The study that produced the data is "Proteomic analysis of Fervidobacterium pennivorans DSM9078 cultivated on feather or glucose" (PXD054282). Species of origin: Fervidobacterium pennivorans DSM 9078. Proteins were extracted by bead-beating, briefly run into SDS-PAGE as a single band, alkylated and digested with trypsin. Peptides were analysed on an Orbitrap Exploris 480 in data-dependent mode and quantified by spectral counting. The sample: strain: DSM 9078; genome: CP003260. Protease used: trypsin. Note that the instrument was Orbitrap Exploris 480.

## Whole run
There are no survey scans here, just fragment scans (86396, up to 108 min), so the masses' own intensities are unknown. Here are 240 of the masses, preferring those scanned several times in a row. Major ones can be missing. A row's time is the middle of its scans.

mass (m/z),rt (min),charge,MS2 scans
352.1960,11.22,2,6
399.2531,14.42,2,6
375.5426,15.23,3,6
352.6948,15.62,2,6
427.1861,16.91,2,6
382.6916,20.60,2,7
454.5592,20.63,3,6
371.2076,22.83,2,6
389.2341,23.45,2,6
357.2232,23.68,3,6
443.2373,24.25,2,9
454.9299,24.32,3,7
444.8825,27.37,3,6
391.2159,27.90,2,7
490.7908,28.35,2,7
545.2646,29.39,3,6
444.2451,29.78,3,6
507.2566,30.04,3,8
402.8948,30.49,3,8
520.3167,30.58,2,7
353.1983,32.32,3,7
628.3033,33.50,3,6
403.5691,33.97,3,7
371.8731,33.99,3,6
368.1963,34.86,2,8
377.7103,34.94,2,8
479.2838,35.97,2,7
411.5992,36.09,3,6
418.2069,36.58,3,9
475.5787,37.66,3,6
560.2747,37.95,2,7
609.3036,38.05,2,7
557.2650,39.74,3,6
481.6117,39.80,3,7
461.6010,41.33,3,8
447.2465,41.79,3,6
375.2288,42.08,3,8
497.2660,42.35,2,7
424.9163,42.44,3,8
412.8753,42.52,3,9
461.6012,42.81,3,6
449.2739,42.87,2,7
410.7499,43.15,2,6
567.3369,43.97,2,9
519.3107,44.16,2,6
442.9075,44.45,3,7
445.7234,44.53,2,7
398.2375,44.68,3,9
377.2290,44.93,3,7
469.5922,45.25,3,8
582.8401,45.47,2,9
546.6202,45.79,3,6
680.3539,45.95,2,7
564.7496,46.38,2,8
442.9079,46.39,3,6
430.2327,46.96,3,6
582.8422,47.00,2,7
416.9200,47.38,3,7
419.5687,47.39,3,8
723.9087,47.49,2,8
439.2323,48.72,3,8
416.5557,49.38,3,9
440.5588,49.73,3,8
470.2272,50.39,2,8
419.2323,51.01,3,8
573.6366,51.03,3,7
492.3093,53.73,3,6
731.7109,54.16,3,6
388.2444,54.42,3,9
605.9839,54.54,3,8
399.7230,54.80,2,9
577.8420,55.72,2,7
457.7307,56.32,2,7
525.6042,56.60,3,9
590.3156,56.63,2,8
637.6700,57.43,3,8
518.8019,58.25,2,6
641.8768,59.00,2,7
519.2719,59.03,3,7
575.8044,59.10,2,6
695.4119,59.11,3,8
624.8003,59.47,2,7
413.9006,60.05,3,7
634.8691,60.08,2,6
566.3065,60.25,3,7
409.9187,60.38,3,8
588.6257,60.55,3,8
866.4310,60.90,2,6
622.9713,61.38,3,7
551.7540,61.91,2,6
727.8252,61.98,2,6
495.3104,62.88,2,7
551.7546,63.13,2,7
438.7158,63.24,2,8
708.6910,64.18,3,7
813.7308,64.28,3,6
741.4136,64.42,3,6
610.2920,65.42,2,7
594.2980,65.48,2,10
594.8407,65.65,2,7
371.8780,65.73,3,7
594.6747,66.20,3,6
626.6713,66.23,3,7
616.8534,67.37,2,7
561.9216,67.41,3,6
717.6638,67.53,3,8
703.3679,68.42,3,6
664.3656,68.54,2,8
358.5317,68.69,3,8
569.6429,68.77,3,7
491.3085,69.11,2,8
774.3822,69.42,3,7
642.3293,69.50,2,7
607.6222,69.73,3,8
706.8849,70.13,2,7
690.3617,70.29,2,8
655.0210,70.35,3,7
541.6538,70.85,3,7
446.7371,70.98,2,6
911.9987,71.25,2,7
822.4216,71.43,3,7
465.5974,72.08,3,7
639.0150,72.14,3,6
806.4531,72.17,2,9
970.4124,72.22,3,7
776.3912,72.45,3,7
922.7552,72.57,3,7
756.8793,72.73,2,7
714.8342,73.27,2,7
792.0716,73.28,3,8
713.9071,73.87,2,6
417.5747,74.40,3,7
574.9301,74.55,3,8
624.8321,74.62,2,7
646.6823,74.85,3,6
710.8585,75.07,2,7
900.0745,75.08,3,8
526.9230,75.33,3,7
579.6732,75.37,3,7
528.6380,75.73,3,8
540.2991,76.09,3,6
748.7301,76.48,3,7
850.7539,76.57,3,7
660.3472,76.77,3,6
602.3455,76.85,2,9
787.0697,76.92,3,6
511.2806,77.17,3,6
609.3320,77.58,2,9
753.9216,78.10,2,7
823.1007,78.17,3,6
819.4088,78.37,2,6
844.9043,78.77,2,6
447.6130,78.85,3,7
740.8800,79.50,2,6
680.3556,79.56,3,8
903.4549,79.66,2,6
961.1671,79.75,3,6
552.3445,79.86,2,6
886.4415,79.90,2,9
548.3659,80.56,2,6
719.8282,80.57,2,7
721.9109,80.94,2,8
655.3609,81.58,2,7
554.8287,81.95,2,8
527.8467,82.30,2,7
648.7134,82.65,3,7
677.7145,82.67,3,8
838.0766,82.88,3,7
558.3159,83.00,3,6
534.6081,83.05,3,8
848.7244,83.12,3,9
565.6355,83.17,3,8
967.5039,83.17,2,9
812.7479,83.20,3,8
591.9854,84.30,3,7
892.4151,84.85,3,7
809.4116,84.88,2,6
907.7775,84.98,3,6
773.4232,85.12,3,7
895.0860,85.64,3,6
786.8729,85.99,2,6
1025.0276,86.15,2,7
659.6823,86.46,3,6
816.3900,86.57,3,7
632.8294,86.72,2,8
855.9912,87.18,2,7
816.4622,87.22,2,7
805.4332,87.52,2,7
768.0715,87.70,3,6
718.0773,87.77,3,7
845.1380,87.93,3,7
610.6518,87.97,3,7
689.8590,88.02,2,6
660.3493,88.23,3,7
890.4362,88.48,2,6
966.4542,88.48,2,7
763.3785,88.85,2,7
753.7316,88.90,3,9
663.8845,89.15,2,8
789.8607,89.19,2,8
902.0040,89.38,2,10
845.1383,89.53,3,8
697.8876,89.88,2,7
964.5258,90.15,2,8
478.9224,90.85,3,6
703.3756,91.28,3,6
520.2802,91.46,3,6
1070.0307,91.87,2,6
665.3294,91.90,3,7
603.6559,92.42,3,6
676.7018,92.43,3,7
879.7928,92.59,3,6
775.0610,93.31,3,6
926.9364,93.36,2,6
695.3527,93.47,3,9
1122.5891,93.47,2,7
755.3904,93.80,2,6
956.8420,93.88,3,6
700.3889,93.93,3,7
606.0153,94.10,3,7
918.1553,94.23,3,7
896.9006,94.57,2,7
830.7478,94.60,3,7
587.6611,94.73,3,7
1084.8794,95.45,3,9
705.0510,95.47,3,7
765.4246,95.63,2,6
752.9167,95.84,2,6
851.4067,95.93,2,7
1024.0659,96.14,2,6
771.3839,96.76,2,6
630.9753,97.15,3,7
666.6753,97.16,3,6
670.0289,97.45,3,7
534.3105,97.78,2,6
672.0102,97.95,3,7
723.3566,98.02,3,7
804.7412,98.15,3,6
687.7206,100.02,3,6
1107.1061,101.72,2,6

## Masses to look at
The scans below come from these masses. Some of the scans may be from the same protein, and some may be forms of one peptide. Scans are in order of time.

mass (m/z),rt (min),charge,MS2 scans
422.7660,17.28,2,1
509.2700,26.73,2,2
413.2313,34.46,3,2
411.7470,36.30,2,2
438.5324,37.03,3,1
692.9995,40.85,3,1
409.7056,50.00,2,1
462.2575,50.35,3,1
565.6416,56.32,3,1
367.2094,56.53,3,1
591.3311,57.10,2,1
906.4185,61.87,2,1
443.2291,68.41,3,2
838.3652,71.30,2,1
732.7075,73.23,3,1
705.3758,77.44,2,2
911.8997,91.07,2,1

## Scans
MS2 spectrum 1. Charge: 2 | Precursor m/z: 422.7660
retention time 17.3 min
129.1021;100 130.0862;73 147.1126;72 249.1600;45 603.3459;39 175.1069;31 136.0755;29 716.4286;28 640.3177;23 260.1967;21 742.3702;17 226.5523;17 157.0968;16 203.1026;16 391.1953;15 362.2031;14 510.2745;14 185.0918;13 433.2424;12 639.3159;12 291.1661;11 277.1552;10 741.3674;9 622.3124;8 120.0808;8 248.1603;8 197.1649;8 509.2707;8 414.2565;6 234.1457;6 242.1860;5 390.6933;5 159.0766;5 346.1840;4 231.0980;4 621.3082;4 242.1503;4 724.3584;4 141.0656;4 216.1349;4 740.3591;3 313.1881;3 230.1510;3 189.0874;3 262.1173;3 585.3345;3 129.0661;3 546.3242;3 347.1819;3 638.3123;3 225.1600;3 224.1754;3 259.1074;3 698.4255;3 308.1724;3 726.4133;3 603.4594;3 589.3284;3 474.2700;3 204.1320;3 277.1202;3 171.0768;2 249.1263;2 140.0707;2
Assignment: KLGIAAGSK (near certain, 99%)
From: tRNA-specific 2-thiouridylase MnmA (mnmA, H9UEZ9)
Matched peaks:
  129.1021 y1-H2O
  130.0862 y1-NH3
  147.1126 y1
  216.1349 y2-H2O
  224.1754 b2-H2O
  225.1600 b2-NH3
  234.1457 y2
  242.1503 int. GIA
  242.1860 b2
  291.1661 y3
  313.1881 int. GIAA
  362.2031 y4
  414.2565 precursor-NH3^2+
  433.2424 y5
  546.3242 y6
  585.3345 y7-H2O
  603.3459 y7
  698.4255 b8
  716.4286 y8

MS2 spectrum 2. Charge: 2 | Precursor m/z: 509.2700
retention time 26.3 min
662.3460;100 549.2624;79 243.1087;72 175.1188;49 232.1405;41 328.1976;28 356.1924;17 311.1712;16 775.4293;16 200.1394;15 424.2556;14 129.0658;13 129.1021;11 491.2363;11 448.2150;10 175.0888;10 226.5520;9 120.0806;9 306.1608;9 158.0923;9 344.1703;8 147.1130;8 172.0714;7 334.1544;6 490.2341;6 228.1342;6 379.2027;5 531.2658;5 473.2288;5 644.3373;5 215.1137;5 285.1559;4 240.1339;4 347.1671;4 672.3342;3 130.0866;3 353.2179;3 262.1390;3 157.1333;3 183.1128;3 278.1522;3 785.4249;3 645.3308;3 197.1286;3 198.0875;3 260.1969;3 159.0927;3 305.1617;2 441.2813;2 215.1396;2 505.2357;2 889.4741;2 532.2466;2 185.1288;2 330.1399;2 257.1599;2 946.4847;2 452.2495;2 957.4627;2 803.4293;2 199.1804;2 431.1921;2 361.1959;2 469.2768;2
Assignment: AGNIITTDGR (near certain, 99%)
From: tRNA-specific 2-thiouridylase MnmA (mnmA, H9UEZ9)
Matched peaks:
  129.0658 b2
  158.0923 y1-NH3
  172.0714 int. GN
  175.1188 y1
  197.1286 int. IT-H2O
  200.1394 int. NI-CO
  215.1137 a3
  215.1396 int. IT
  228.1342 int. NI
  232.1405 y2
  243.1087 b3
  285.1559 int. GNI
  328.1976 a4
  330.1399 y3-NH3
  347.1671 y3
  356.1924 b4
  431.1921 y4-NH3
  441.2813 a5
  448.2150 y4
  452.2495 b5-NH3
  469.2768 b5
  549.2624 y5
  644.3373 y6-H2O
  662.3460 y6
  775.4293 y7
  889.4741 y8

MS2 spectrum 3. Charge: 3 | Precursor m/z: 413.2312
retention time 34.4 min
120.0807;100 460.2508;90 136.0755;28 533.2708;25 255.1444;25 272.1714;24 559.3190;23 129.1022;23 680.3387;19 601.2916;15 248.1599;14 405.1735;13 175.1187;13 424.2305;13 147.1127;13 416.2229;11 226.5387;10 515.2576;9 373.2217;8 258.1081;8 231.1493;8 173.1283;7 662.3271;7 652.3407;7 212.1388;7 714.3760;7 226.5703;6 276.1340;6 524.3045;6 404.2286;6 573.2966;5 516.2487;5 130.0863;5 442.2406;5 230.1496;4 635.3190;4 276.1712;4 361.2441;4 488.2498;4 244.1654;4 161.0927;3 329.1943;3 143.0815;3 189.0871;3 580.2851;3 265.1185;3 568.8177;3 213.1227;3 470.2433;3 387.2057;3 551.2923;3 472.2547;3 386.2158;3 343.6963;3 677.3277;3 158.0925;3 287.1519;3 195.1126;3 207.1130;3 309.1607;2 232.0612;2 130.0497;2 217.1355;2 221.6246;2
Assignment: TVRDELYITK (near certain, 99%)
From: tRNA-specific 2-thiouridylase MnmA (mnmA, H9UEZ9)
Matched peaks:
  129.1022 y1-H2O
  130.0863 y1-NH3
  136.0755 immonium Y
  147.1127 y1
  173.1283 a2
  230.1496 y2-H2O
  248.1599 y2
  361.2441 y3
  472.2547 b4
  524.3045 y4
  568.8177 y9^2+
  573.2966 a5
  601.2916 b5
  714.3760 b6
Probably mixed in: KFQEFVSTPR, 3+, precursor 413.56. Ions: y1 175.1187, y2 272.1714, b2 276.1712, y3 373.2217, b3 404.2286, y4 460.2508, b4 533.2708, y5 559.3190, b5 680.3387

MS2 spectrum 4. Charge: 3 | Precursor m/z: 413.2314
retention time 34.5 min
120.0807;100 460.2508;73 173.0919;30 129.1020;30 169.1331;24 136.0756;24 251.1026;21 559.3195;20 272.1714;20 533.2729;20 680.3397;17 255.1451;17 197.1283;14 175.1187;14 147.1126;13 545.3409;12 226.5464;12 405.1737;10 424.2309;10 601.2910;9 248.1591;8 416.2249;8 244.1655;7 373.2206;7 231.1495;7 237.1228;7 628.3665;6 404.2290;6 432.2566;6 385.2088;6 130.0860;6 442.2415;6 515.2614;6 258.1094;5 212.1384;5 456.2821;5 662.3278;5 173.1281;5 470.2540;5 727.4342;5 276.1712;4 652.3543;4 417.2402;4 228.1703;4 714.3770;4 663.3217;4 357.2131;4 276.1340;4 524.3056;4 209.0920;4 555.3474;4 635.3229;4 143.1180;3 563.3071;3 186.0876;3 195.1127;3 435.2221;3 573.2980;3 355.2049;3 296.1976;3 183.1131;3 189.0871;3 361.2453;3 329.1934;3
The same precursor as scan 3 and at about the same time. Recurring here: that scan's b5, b6, y1, y2, y3 and y4.
Assignment: TVRDELYITK (very likely, 90%)
From: tRNA-specific 2-thiouridylase MnmA (mnmA, H9UEZ9)
Matched peaks:
  129.1020 y1-H2O
  130.0860 y1-NH3
  136.0756 immonium Y
  147.1126 y1
  173.1281 a2
  183.1131 b2-H2O
  248.1591 y2
  361.2453 y3
  524.3056 y4
  573.2980 a5
  601.2910 b5
  714.3770 b6
Probably mixed in: KFQEFVSTPR, 3+, precursor 413.56. Ions: y1 175.1187, y2 272.1714, b2 276.1712, y3 373.2206, b3 404.2290, y4 460.2508, b4 533.2729, y5 559.3195, b5 680.3397

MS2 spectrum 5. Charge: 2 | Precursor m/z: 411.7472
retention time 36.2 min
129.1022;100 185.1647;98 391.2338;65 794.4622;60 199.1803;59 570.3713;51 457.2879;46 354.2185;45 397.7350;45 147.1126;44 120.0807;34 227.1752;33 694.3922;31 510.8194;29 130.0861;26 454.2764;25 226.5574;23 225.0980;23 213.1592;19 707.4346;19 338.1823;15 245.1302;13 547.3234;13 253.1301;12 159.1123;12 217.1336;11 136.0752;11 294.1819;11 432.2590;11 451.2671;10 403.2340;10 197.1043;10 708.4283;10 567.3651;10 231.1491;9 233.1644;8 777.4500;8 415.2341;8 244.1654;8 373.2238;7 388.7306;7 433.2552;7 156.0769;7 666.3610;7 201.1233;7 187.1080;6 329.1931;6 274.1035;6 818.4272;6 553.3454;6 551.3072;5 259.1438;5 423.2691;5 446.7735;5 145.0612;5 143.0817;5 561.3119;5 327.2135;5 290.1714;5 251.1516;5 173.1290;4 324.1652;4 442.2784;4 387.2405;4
Assignment: KFGVPFK (near certain, 99%)
From: tRNA-specific 2-thiouridylase MnmA (mnmA, H9UEZ9)
Matched peaks:
  120.0807 immonium F
  129.1022 y1-H2O
  130.0861 y1-NH3
  147.1126 y1
  259.1438 b2-NH3
  294.1819 y2
  373.2238 y3-H2O
  391.2338 y3
  403.2340 precursor-NH3^2+
  415.2341 b4-NH3
  432.2590 b4
  547.3234 y5
  694.3922 y6
Probably mixed in: VILLSHLGRPK, 3+, precursor 411.60. Ions: b2 213.1592, y2 244.1654, y4 457.2879, y5 570.3713, y6 707.4346, y7 794.4622

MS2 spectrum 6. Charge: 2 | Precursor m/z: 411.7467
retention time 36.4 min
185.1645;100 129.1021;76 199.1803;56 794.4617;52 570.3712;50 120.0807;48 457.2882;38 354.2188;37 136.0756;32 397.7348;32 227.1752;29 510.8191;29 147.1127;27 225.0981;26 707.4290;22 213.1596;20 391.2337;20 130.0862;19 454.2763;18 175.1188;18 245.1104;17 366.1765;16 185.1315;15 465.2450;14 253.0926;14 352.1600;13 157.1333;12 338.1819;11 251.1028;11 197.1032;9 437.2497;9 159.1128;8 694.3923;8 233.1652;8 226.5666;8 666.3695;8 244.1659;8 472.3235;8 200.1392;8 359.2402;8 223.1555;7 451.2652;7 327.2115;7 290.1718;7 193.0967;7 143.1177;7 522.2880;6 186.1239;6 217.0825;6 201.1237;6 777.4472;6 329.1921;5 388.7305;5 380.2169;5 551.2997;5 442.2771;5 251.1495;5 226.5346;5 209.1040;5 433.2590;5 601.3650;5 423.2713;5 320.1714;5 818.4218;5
The same precursor as scan 5 and at about the same time. The peaks in common include that scan's y1, y3 and y6.
Assignment: KFGVPFK (very likely, 90%)
From: tRNA-specific 2-thiouridylase MnmA (mnmA, H9UEZ9)
Matched peaks:
  120.0807 immonium F
  129.1021 y1-H2O
  130.0862 y1-NH3
  147.1127 y1
  391.2337 y3
  694.3923 y6
Probably mixed in: VILLSHLGRPK, 3+, precursor 411.60. Ions: b2 213.1596, y2 244.1659, y4 457.2882, y5 570.3712, y6 707.4290, y7 794.4617

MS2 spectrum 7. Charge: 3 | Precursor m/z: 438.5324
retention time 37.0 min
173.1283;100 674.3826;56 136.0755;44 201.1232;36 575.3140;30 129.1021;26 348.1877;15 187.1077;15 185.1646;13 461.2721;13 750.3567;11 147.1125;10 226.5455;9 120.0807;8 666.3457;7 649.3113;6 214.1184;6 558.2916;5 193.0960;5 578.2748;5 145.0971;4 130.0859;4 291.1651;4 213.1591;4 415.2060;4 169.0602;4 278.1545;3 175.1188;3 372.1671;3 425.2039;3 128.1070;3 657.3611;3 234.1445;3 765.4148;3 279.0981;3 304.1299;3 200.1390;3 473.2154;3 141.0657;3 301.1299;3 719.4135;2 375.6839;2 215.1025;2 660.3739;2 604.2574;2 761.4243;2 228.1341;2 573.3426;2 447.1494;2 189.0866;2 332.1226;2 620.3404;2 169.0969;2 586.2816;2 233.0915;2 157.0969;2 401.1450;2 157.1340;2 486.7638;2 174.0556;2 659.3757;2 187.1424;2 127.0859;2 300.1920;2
Assignment: EGYDVTAYHMK (near certain, 99%)
From: tRNA-specific 2-thiouridylase MnmA (mnmA, H9UEZ9)
Matched peaks:
  129.1021 y1-H2O
  130.0859 y1-NH3
  136.0755 immonium Y
  147.1125 y1
  169.0602 b2-H2O
  278.1545 y2
  332.1226 b3-H2O
  375.6839 y6^2+
  415.2060 y3
  447.1494 b4-H2O
  578.2748 y4
  649.3113 y5
  750.3567 y6

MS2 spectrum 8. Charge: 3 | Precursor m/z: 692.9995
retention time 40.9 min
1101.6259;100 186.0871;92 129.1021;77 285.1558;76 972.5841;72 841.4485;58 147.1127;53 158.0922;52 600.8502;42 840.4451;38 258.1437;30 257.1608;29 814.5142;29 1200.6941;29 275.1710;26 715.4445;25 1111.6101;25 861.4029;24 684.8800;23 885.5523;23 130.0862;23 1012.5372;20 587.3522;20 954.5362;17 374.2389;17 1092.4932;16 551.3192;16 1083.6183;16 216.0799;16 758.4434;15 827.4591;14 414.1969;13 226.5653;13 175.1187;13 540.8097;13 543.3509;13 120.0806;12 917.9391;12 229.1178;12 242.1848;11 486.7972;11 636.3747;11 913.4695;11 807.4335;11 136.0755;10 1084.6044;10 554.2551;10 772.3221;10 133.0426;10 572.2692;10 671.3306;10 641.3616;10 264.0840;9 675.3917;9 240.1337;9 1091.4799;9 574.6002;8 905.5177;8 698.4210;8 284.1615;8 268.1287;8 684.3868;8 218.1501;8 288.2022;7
Assignment: HKVC[Carbamidomethyl]C[Carbamidomethyl]SPSDTFDAQIIAK (very likely, 90%)
From: tRNA-specific 2-thiouridylase MnmA (mnmA, H9UEZ9)
Matched peaks:
  120.0806 immonium F
  129.1021 y1-H2O
  130.0862 y1-NH3
  133.0426 immonium C(cam)
  147.1127 y1
  218.1501 y2
  758.4434 y7
  772.3221 b6
  905.5177 y8

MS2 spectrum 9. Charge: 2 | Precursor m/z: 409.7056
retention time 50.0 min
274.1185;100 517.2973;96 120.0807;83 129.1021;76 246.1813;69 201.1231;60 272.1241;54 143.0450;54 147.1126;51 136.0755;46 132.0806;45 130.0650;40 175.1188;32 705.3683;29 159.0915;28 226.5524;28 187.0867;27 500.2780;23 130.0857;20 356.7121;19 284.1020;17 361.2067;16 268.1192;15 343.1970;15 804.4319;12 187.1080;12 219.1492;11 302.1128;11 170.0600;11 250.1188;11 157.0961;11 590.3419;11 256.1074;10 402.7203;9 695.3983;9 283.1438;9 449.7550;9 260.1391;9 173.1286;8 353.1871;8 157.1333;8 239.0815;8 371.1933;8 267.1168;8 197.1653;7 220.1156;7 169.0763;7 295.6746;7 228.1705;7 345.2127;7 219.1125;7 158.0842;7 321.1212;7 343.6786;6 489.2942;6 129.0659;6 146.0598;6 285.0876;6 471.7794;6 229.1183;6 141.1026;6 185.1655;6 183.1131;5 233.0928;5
Assignment: DWGVDVK (very likely, 95%)
From: tRNA-specific 2-thiouridylase MnmA (mnmA, H9UEZ9)
Matched peaks:
  129.1021 y1-H2O
  130.0857 y1-NH3
  147.1126 y1
  159.0915 immonium W
  228.1705 y2-H2O
  246.1813 y2
  272.1241 int. GVD
  274.1185 a2
  284.1020 b2-H2O
  302.1128 b2
  343.1970 y3-H2O
  343.6786 y6-NH3^2+
  361.2067 y3
  371.1933 int. GVDV
  517.2973 y5

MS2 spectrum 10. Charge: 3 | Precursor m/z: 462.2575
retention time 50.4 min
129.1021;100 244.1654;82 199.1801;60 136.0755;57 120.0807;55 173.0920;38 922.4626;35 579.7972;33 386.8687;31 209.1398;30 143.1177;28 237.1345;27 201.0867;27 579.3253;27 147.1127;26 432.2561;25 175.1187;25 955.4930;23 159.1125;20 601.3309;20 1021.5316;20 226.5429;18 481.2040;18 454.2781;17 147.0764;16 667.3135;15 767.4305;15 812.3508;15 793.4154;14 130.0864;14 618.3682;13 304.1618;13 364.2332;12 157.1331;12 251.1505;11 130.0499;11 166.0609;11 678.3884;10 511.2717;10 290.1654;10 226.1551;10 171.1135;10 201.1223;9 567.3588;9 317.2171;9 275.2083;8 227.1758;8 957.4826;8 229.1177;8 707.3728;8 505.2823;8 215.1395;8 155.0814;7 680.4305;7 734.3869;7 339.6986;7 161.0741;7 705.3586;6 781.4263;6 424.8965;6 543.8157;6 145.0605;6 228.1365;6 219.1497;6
Assignment: IIHVEDVFKER (near certain, 99%)
From: tRNA-specific 2-thiouridylase MnmA (mnmA, H9UEZ9)
Matched peaks:
  120.0807 immonium F
  175.1187 y1
  199.1801 a2
  227.1758 b2
  290.1654 y4^2+
  304.1618 y2
  339.6986 y5^2+
  364.2332 b3
  386.8687 y9^3+
  432.2561 y3
  481.2040 int. HVED
  511.2717 y8^2+
  579.3253 y4
  579.7972 y9^2+
  678.3884 y5
  707.3728 b6
  793.4154 y6
  922.4626 y7
  1021.5316 y8

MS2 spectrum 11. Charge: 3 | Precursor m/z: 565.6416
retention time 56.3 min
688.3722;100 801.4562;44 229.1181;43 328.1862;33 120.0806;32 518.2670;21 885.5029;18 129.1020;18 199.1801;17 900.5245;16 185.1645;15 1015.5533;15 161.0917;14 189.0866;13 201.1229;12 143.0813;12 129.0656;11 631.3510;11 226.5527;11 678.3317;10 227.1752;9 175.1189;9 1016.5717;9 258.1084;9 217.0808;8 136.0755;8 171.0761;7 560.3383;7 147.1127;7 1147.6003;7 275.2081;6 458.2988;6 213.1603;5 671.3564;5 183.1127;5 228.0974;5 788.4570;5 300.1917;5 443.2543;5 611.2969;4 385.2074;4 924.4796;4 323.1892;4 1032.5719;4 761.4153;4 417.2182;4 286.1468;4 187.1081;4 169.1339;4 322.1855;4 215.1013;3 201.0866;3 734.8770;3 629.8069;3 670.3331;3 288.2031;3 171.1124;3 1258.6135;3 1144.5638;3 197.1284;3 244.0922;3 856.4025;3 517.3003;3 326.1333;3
Assignment: IILPNGYYTKDEIR (very likely, 90%)
From: tRNA-specific 2-thiouridylase MnmA (mnmA, H9UEZ9)
Matched peaks:
  136.0755 immonium Y
  175.1189 y1
  199.1801 a2
  227.1752 b2
  288.2031 y2
  629.8069 y10^2+
  678.3317 y11^2+
  734.8770 y12^2+
  761.4153 y6
  924.4796 y7
  1144.5638 y9
  1258.6135 y10
Probably mixed in: IDVIGITNQR, 2+, precursor 564.82. Ions: b2 229.1181, b3 328.1862, y3 417.2182, y4 518.2670, y5 631.3510, y6 688.3722, y7 801.4562, y8 900.5245, y9 1015.5533

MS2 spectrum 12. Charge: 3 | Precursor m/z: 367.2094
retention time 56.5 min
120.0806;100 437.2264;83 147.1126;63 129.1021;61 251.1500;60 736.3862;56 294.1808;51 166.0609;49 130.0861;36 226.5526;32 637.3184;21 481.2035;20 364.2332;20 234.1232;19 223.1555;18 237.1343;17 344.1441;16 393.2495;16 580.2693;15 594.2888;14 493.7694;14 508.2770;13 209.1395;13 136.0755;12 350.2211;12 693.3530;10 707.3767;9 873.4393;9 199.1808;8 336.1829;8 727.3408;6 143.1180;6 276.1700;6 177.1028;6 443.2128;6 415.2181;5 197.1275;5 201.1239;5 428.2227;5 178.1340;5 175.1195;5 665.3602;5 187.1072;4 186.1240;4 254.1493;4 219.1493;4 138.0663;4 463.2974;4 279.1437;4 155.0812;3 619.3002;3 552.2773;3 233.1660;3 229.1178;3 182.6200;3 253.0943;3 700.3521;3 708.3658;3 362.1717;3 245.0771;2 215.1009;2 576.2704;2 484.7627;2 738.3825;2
Against scan 10, the neutral mass is about 285.14 Da lighter. The peaks in common include scan 10's b3 and b6. Moved by the same mass, divided by the ion's charge: scan 10's y3 to 147.1126 (y1 here), y4 to 294.1808 (y2 here), y5 to 393.2495 (y3 here), y5^2+ to 197.1275 (y3^2+ here), y6 to 508.2770 (y4 here).
Assignment: IIHVEDVFK (near certain, 99%)
From: tRNA-specific 2-thiouridylase MnmA (mnmA, H9UEZ9)
Matched peaks:
  120.0806 immonium F
  129.1021 y1-H2O
  130.0861 y1-NH3
  147.1126 y1
  182.6200 b3^2+
  187.1072 int. DV-CO
  197.1275 y3^2+
  199.1808 a2
  201.1239 int. VE-CO
  209.1395 int. HV-CO
  215.1009 int. DV
  223.1555 int. IH-CO
  229.1178 int. VE
  237.1343 int. HV
  245.0771 int. ED
  251.1500 int. IH
  276.1700 y2-H2O
  294.1808 y2
  344.1441 int. VED
  350.2211 int. IHV
  362.1717 int. DVF
  364.2332 b3
  393.2495 y3
  428.2227 y7-H2O^2+
  437.2264 y7^2+
  443.2128 int. VEDV
  463.2974 b4
  481.2035 int. HVED
  484.7627 y8-H2O^2+
  493.7694 y8^2+
  508.2770 y4
  619.3002 y5-H2O
  637.3184 y5
  707.3767 b6
  736.3862 y6
  873.4393 y7

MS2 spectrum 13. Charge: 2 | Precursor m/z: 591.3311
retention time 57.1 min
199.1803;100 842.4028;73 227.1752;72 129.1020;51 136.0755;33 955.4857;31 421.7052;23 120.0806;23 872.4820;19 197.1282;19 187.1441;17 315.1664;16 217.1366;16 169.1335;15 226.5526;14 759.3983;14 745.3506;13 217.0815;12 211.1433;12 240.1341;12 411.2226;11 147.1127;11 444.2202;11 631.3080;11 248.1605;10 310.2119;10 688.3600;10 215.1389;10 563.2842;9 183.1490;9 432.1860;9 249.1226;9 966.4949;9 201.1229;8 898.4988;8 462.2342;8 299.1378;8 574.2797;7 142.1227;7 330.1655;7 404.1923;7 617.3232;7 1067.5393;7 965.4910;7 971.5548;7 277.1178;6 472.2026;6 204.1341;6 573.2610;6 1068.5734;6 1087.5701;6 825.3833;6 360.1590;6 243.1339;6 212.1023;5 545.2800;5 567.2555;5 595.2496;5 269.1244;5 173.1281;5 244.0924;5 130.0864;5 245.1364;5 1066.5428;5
Against scan 11, the neutral mass is about 513.26 Da lighter. Shared peaks include that scan's b2. Shifted by that mass, divided by the ion's charge: that scan's y6 to 248.1605 (y2 here), y7 to 411.2226 (y3 here), y9 to 631.3080 (y5 here), y10 to 745.3506 (y6 here), y11^2+ to 421.7052 (y7^2+ here).
Assignment: IILPNGYYTK (near certain, 99%)
From: tRNA-specific 2-thiouridylase MnmA (mnmA, H9UEZ9)
Matched peaks:
  129.1020 y1-H2O
  130.0864 y1-NH3
  136.0755 immonium Y
  147.1127 y1
  199.1803 a2
  212.1023 int. PN
  227.1752 b2
  248.1605 y2
  269.1244 int. PNG
  411.2226 y3
  421.7052 y7^2+
  432.1860 int. PNGY
  595.2496 int. PNGYY
  631.3080 y5
  745.3506 y6
  825.3833 y7-NH3
  842.4028 y7
  955.4857 y8
  1068.5734 y9
Probably mixed in: IPVIAAGGIADGK, 2+, precursor 591.35. Ions: y2 204.1341, b2 211.1433, b3 310.2119, y7 617.3232, y8 688.3600, y9 759.3983, y10 872.4820, y11 971.5548

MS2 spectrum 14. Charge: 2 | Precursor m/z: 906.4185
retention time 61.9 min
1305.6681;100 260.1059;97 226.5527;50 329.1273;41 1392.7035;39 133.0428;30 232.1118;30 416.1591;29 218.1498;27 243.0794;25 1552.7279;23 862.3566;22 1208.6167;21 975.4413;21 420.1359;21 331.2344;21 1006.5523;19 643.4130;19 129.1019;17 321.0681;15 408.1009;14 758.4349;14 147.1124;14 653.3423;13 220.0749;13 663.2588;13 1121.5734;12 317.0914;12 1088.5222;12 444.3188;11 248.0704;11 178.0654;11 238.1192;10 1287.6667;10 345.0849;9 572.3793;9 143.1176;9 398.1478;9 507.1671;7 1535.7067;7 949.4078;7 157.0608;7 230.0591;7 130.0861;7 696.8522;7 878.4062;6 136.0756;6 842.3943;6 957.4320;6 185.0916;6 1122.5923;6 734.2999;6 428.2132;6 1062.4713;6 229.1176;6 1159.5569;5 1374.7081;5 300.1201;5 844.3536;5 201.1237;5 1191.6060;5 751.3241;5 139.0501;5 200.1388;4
Relative to scan 8, the neutral mass is about 265.15 Da lighter. The peaks in common include scan 8's y1, y2 and y7. Moved by the same mass: that scan's b6 to 507.1671 (b4 here).
Assignment: VC[Carbamidomethyl]C[Carbamidomethyl]SPSDTFDAQIIAK (near certain, 99%)
From: tRNA-specific 2-thiouridylase MnmA (mnmA, H9UEZ9)
Matched peaks:
  129.1019 y1-H2O
  130.0861 y1-NH3
  133.0428 immonium C(cam)
  147.1124 y1
  185.0916 int. SP
  200.1388 y2-H2O
  201.1237 y2-NH3
  218.1498 y2
  220.0749 int. C[Carbamidomethyl]S-CO
  230.0591 int. C[Carbamidomethyl]S-H2O
  232.1118 a2
  248.0704 int. C[Carbamidomethyl]S
  260.1059 b2
  300.1201 int. PSD
  321.0681 int. C[Carbamidomethyl]C[Carbamidomethyl]
  331.2344 y3
  408.1009 int. C[Carbamidomethyl]C[Carbamidomethyl]S
  420.1359 b3
  428.2132 int. DAQI
  444.3188 y4
  507.1671 b4
  572.3793 y5
  643.4130 y6
  653.3423 y12^2+
  663.2588 int. PSDTFD
  696.8522 y13^2+
  758.4349 y7
  1006.5523 y9
  1121.5734 y10
  1208.6167 y11
  1287.6667 y12-H2O
  1305.6681 y12
  1392.7035 y13
  1535.7067 y14-NH3
  1552.7279 y14

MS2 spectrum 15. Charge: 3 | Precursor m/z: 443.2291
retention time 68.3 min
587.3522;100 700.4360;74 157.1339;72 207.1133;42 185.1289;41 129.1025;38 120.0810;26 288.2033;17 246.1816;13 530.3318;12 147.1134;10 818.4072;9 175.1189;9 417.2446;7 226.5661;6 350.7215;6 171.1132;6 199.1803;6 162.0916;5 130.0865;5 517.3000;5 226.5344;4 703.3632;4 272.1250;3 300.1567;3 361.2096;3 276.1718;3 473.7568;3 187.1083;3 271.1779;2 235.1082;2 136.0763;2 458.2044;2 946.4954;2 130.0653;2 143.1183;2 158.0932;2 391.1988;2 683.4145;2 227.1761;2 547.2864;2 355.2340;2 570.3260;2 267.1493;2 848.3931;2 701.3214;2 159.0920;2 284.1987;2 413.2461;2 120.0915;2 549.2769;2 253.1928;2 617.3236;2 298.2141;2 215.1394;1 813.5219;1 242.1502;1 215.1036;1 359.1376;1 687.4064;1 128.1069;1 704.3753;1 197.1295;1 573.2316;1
Relative to scan 9, the neutral mass is about 509.27 Da heavier. Recurring here: scan 9's y1, y2, y3 and y5.
Assignment: SFFKDWGVDVK (near certain, 99%)
From: tRNA-specific 2-thiouridylase MnmA (mnmA, H9UEZ9)
Matched peaks:
  120.0810 immonium F
  129.1025 y1-H2O
  130.0865 y1-NH3
  147.1134 y1
  159.0920 immonium W
  207.1133 a2
  235.1082 b2
  246.1816 y2
  272.1250 int. GVD
  359.1376 int. DWG
  361.2096 y3
  391.1988 int. FKD
  458.2044 int. DWGV
  473.7568 y8^2+
  517.3000 y5
  547.2864 y9^2+
  818.4072 y7
  946.4954 y8

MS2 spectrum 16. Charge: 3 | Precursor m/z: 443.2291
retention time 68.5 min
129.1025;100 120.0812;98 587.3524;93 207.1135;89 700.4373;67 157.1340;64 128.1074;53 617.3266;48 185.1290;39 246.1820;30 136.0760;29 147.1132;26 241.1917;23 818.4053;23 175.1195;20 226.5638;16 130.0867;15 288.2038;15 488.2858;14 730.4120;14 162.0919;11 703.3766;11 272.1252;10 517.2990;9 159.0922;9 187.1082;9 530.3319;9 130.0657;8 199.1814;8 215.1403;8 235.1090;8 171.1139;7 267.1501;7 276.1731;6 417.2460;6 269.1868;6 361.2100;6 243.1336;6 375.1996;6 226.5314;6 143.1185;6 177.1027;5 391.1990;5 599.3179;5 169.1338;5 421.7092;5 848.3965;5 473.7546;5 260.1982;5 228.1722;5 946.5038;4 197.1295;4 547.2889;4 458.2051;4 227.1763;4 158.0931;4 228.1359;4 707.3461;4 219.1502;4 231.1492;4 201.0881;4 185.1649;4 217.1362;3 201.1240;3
Same precursor as scan 15 and at about the same time. The peaks in common include scan 15's y1, y2, y3, y5, y7, y8, y8^2+ and y9^2+.
Assignment: SFFKDWGVDVK (near certain, 99%)
From: tRNA-specific 2-thiouridylase MnmA (mnmA, H9UEZ9)
Matched peaks:
  120.0812 immonium F
  129.1025 y1-H2O
  130.0867 y1-NH3
  147.1132 y1
  159.0922 immonium W
  207.1135 a2
  228.1722 y2-H2O
  235.1090 b2
  246.1820 y2
  272.1252 int. GVD
  361.2100 y3
  391.1990 int. FKD
  458.2051 int. DWGV
  473.7546 y8^2+
  517.2990 y5
  547.2889 y9^2+
  703.3766 y6
  818.4053 y7
  946.5038 y8

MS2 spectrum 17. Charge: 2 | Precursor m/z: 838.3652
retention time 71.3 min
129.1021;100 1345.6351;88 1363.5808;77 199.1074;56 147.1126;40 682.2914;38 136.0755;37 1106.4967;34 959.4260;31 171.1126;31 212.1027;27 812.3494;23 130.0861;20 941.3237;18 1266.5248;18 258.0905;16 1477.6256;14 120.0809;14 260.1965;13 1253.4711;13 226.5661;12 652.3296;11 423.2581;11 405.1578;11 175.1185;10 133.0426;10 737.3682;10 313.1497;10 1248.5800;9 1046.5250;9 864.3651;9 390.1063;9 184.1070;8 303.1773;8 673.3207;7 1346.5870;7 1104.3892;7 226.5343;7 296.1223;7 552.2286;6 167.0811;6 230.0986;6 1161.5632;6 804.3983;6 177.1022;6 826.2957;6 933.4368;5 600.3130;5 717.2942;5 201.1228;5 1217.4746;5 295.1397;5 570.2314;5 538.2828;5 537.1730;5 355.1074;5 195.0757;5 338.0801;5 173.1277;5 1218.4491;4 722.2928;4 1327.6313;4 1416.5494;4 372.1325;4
Assignment: TPNPC[Carbamidomethyl]FFC[Carbamidomethyl]NDYIK (near certain, 99%)
From: tRNA-specific 2-thiouridylase MnmA (mnmA, H9UEZ9)
Matched peaks:
  120.0809 immonium F
  129.1021 y1-H2O
  130.0861 y1-NH3
  133.0426 immonium C(cam)
  136.0755 immonium Y
  147.1126 y1
  171.1126 a2
  184.1070 int. PN-CO
  199.1074 b2
  212.1027 int. PN
  258.0905 int. PC[Carbamidomethyl]
  260.1965 y2
  295.1397 b3-H2O
  296.1223 b3-NH3
  313.1497 b3
  372.1325 int. NPC[Carbamidomethyl]
  390.1063 int. C[Carbamidomethyl]ND
  405.1578 int. PC[Carbamidomethyl]F
  423.2581 y3
  537.1730 int. FC[Carbamidomethyl]ND
  538.2828 y4
  552.2286 b5-H2O
  570.2314 b5
  652.3296 y5
  682.2914 y10^2+
  717.2942 b6
  812.3494 y6
  826.2957 int. PC[Carbamidomethyl]FFC[Carbamidomethyl]N
  864.3651 b7
  959.4260 y7
  1106.4967 y8
  1253.4711 b10
  1266.5248 y9
  1363.5808 y10
  1477.6256 y11

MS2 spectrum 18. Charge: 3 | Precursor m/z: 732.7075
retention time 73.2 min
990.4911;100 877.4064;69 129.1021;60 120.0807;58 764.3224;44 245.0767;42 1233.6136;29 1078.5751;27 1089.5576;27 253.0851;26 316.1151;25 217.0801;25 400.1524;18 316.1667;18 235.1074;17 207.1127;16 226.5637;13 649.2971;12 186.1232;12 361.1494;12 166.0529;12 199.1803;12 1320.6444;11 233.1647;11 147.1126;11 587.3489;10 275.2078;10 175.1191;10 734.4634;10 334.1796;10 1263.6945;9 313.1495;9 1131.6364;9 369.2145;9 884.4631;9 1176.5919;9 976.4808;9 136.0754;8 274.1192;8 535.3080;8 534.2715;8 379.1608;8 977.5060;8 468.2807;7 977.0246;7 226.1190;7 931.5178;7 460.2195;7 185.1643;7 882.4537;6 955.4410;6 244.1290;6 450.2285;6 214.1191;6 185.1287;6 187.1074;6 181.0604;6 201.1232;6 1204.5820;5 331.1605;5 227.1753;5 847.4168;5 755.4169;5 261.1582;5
Assignment: no peptide assigned

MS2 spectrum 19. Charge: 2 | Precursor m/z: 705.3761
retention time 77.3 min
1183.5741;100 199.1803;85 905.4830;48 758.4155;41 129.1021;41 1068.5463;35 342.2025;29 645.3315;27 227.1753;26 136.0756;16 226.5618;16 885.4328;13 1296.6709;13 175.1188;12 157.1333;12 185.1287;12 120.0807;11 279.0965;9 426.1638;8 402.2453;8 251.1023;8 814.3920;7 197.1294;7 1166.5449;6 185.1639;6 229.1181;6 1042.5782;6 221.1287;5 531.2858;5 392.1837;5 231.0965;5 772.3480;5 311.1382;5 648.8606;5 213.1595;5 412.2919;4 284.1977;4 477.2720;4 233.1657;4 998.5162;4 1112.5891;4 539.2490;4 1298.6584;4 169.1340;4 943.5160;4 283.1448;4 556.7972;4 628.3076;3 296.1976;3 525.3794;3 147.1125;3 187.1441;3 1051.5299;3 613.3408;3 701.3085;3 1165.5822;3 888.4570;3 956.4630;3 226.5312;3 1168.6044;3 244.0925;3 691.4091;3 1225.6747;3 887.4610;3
Assignment: IIDYFINENLR (near certain, 99%)
From: tRNA-specific 2-thiouridylase MnmA (mnmA, H9UEZ9)
Matched peaks:
  120.0807 immonium F
  136.0756 immonium Y
  175.1188 y1
  199.1803 a2
  227.1753 b2
  229.1181 int. ID
  244.0925 int. NE
  251.1023 int. DY-CO
  279.0965 int. DY
  283.1448 int. YF-CO
  311.1382 int. YF
  342.2025 b3
  392.1837 int. IDY
  402.2453 y3
  426.1638 int. DYF
  531.2858 y4
  539.2490 int. IDYF
  628.3076 y5-NH3
  645.3315 y5
  758.4155 y6
  888.4570 y7-NH3
  905.4830 y7
  1051.5299 y8-NH3
  1068.5463 y8
  1166.5449 y9-NH3
  1183.5741 y9

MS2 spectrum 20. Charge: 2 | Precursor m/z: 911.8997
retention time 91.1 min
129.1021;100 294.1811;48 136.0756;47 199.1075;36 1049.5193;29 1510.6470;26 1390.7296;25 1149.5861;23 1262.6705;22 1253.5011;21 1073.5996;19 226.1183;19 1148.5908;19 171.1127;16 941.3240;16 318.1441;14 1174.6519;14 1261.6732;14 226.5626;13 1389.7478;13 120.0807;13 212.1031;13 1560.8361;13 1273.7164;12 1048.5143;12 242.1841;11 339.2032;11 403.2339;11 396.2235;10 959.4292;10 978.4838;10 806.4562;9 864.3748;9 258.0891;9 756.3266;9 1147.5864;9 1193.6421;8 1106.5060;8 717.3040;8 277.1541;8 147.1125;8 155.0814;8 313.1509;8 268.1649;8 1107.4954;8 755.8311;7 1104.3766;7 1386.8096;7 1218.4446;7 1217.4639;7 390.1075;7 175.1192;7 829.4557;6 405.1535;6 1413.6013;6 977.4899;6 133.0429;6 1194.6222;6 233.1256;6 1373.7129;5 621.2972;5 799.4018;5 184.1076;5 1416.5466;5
Relative to scan 17, this peptide measures about 147.07 Da heavier. Shared peaks include scan 17's b2, b3, b6 and b7. Shifted by that mass: scan 17's y1 to 294.1811 (y2 here), y5 to 799.4018 (y6 here), y6 to 959.4292 (y7 here), y7 to 1106.5060 (y8 here), y9 to 1413.6013 (y10 here).
Assignment: TPNPC[Carbamidomethyl]FFC[Carbamidomethyl]NDYIKF (near certain, 99%)
From: tRNA-specific 2-thiouridylase MnmA (mnmA, H9UEZ9)
Matched peaks:
  120.0807 immonium F
  133.0429 immonium C(cam)
  136.0756 immonium Y
  171.1127 a2
  199.1075 b2
  277.1541 y2-NH3
  294.1811 y2
  313.1509 b3
  390.1075 int. C[Carbamidomethyl]ND
  717.3040 b6
  755.8311 y11^2+
  756.3266 y11^2+ 13C
  799.4018 y6
  864.3748 b7
  959.4292 y7
  1106.5060 y8
  1413.6013 y10
  1416.5466 b11
  1510.6470 y11

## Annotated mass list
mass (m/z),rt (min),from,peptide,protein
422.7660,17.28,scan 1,KLGIAAGSK,mnmA
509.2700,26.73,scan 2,AGNIITTDGR,mnmA
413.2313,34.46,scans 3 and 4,TVRDELYITK,mnmA
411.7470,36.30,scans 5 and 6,KFGVPFK,mnmA
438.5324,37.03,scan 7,EGYDVTAYHMK,mnmA
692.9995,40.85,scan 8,HKVC[Carbamidomethyl]C[Carbamidomethyl]SPSDTFDAQIIAK,mnmA
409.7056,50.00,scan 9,DWGVDVK,mnmA
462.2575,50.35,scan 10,IIHVEDVFKER,mnmA
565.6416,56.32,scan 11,IILPNGYYTKDEIR,mnmA
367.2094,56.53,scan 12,IIHVEDVFK,mnmA
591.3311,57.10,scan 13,IILPNGYYTK,mnmA
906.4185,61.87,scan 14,VC[Carbamidomethyl]C[Carbamidomethyl]SPSDTFDAQIIAK,mnmA
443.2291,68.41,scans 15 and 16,SFFKDWGVDVK,mnmA
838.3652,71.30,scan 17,TPNPC[Carbamidomethyl]FFC[Carbamidomethyl]NDYIK,mnmA
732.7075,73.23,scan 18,unlabelled,-
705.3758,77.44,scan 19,IIDYFINENLR,mnmA
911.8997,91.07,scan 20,TPNPC[Carbamidomethyl]FFC[Carbamidomethyl]NDYIKF,mnmA

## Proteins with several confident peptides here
- Scans 1, 2, 3, 4, 5, 6, 7, 8, 9, 10, 11, 12, 13, 14, 15, 16, 17, 19 and 20: 16 peptides of tRNA-specific 2-thiouridylase MnmA (mnmA, H9UEZ9). These scans cover residues 32-52, 56-102, 105-118, 171-184, 213-233 and 250-258 of its 362 residues.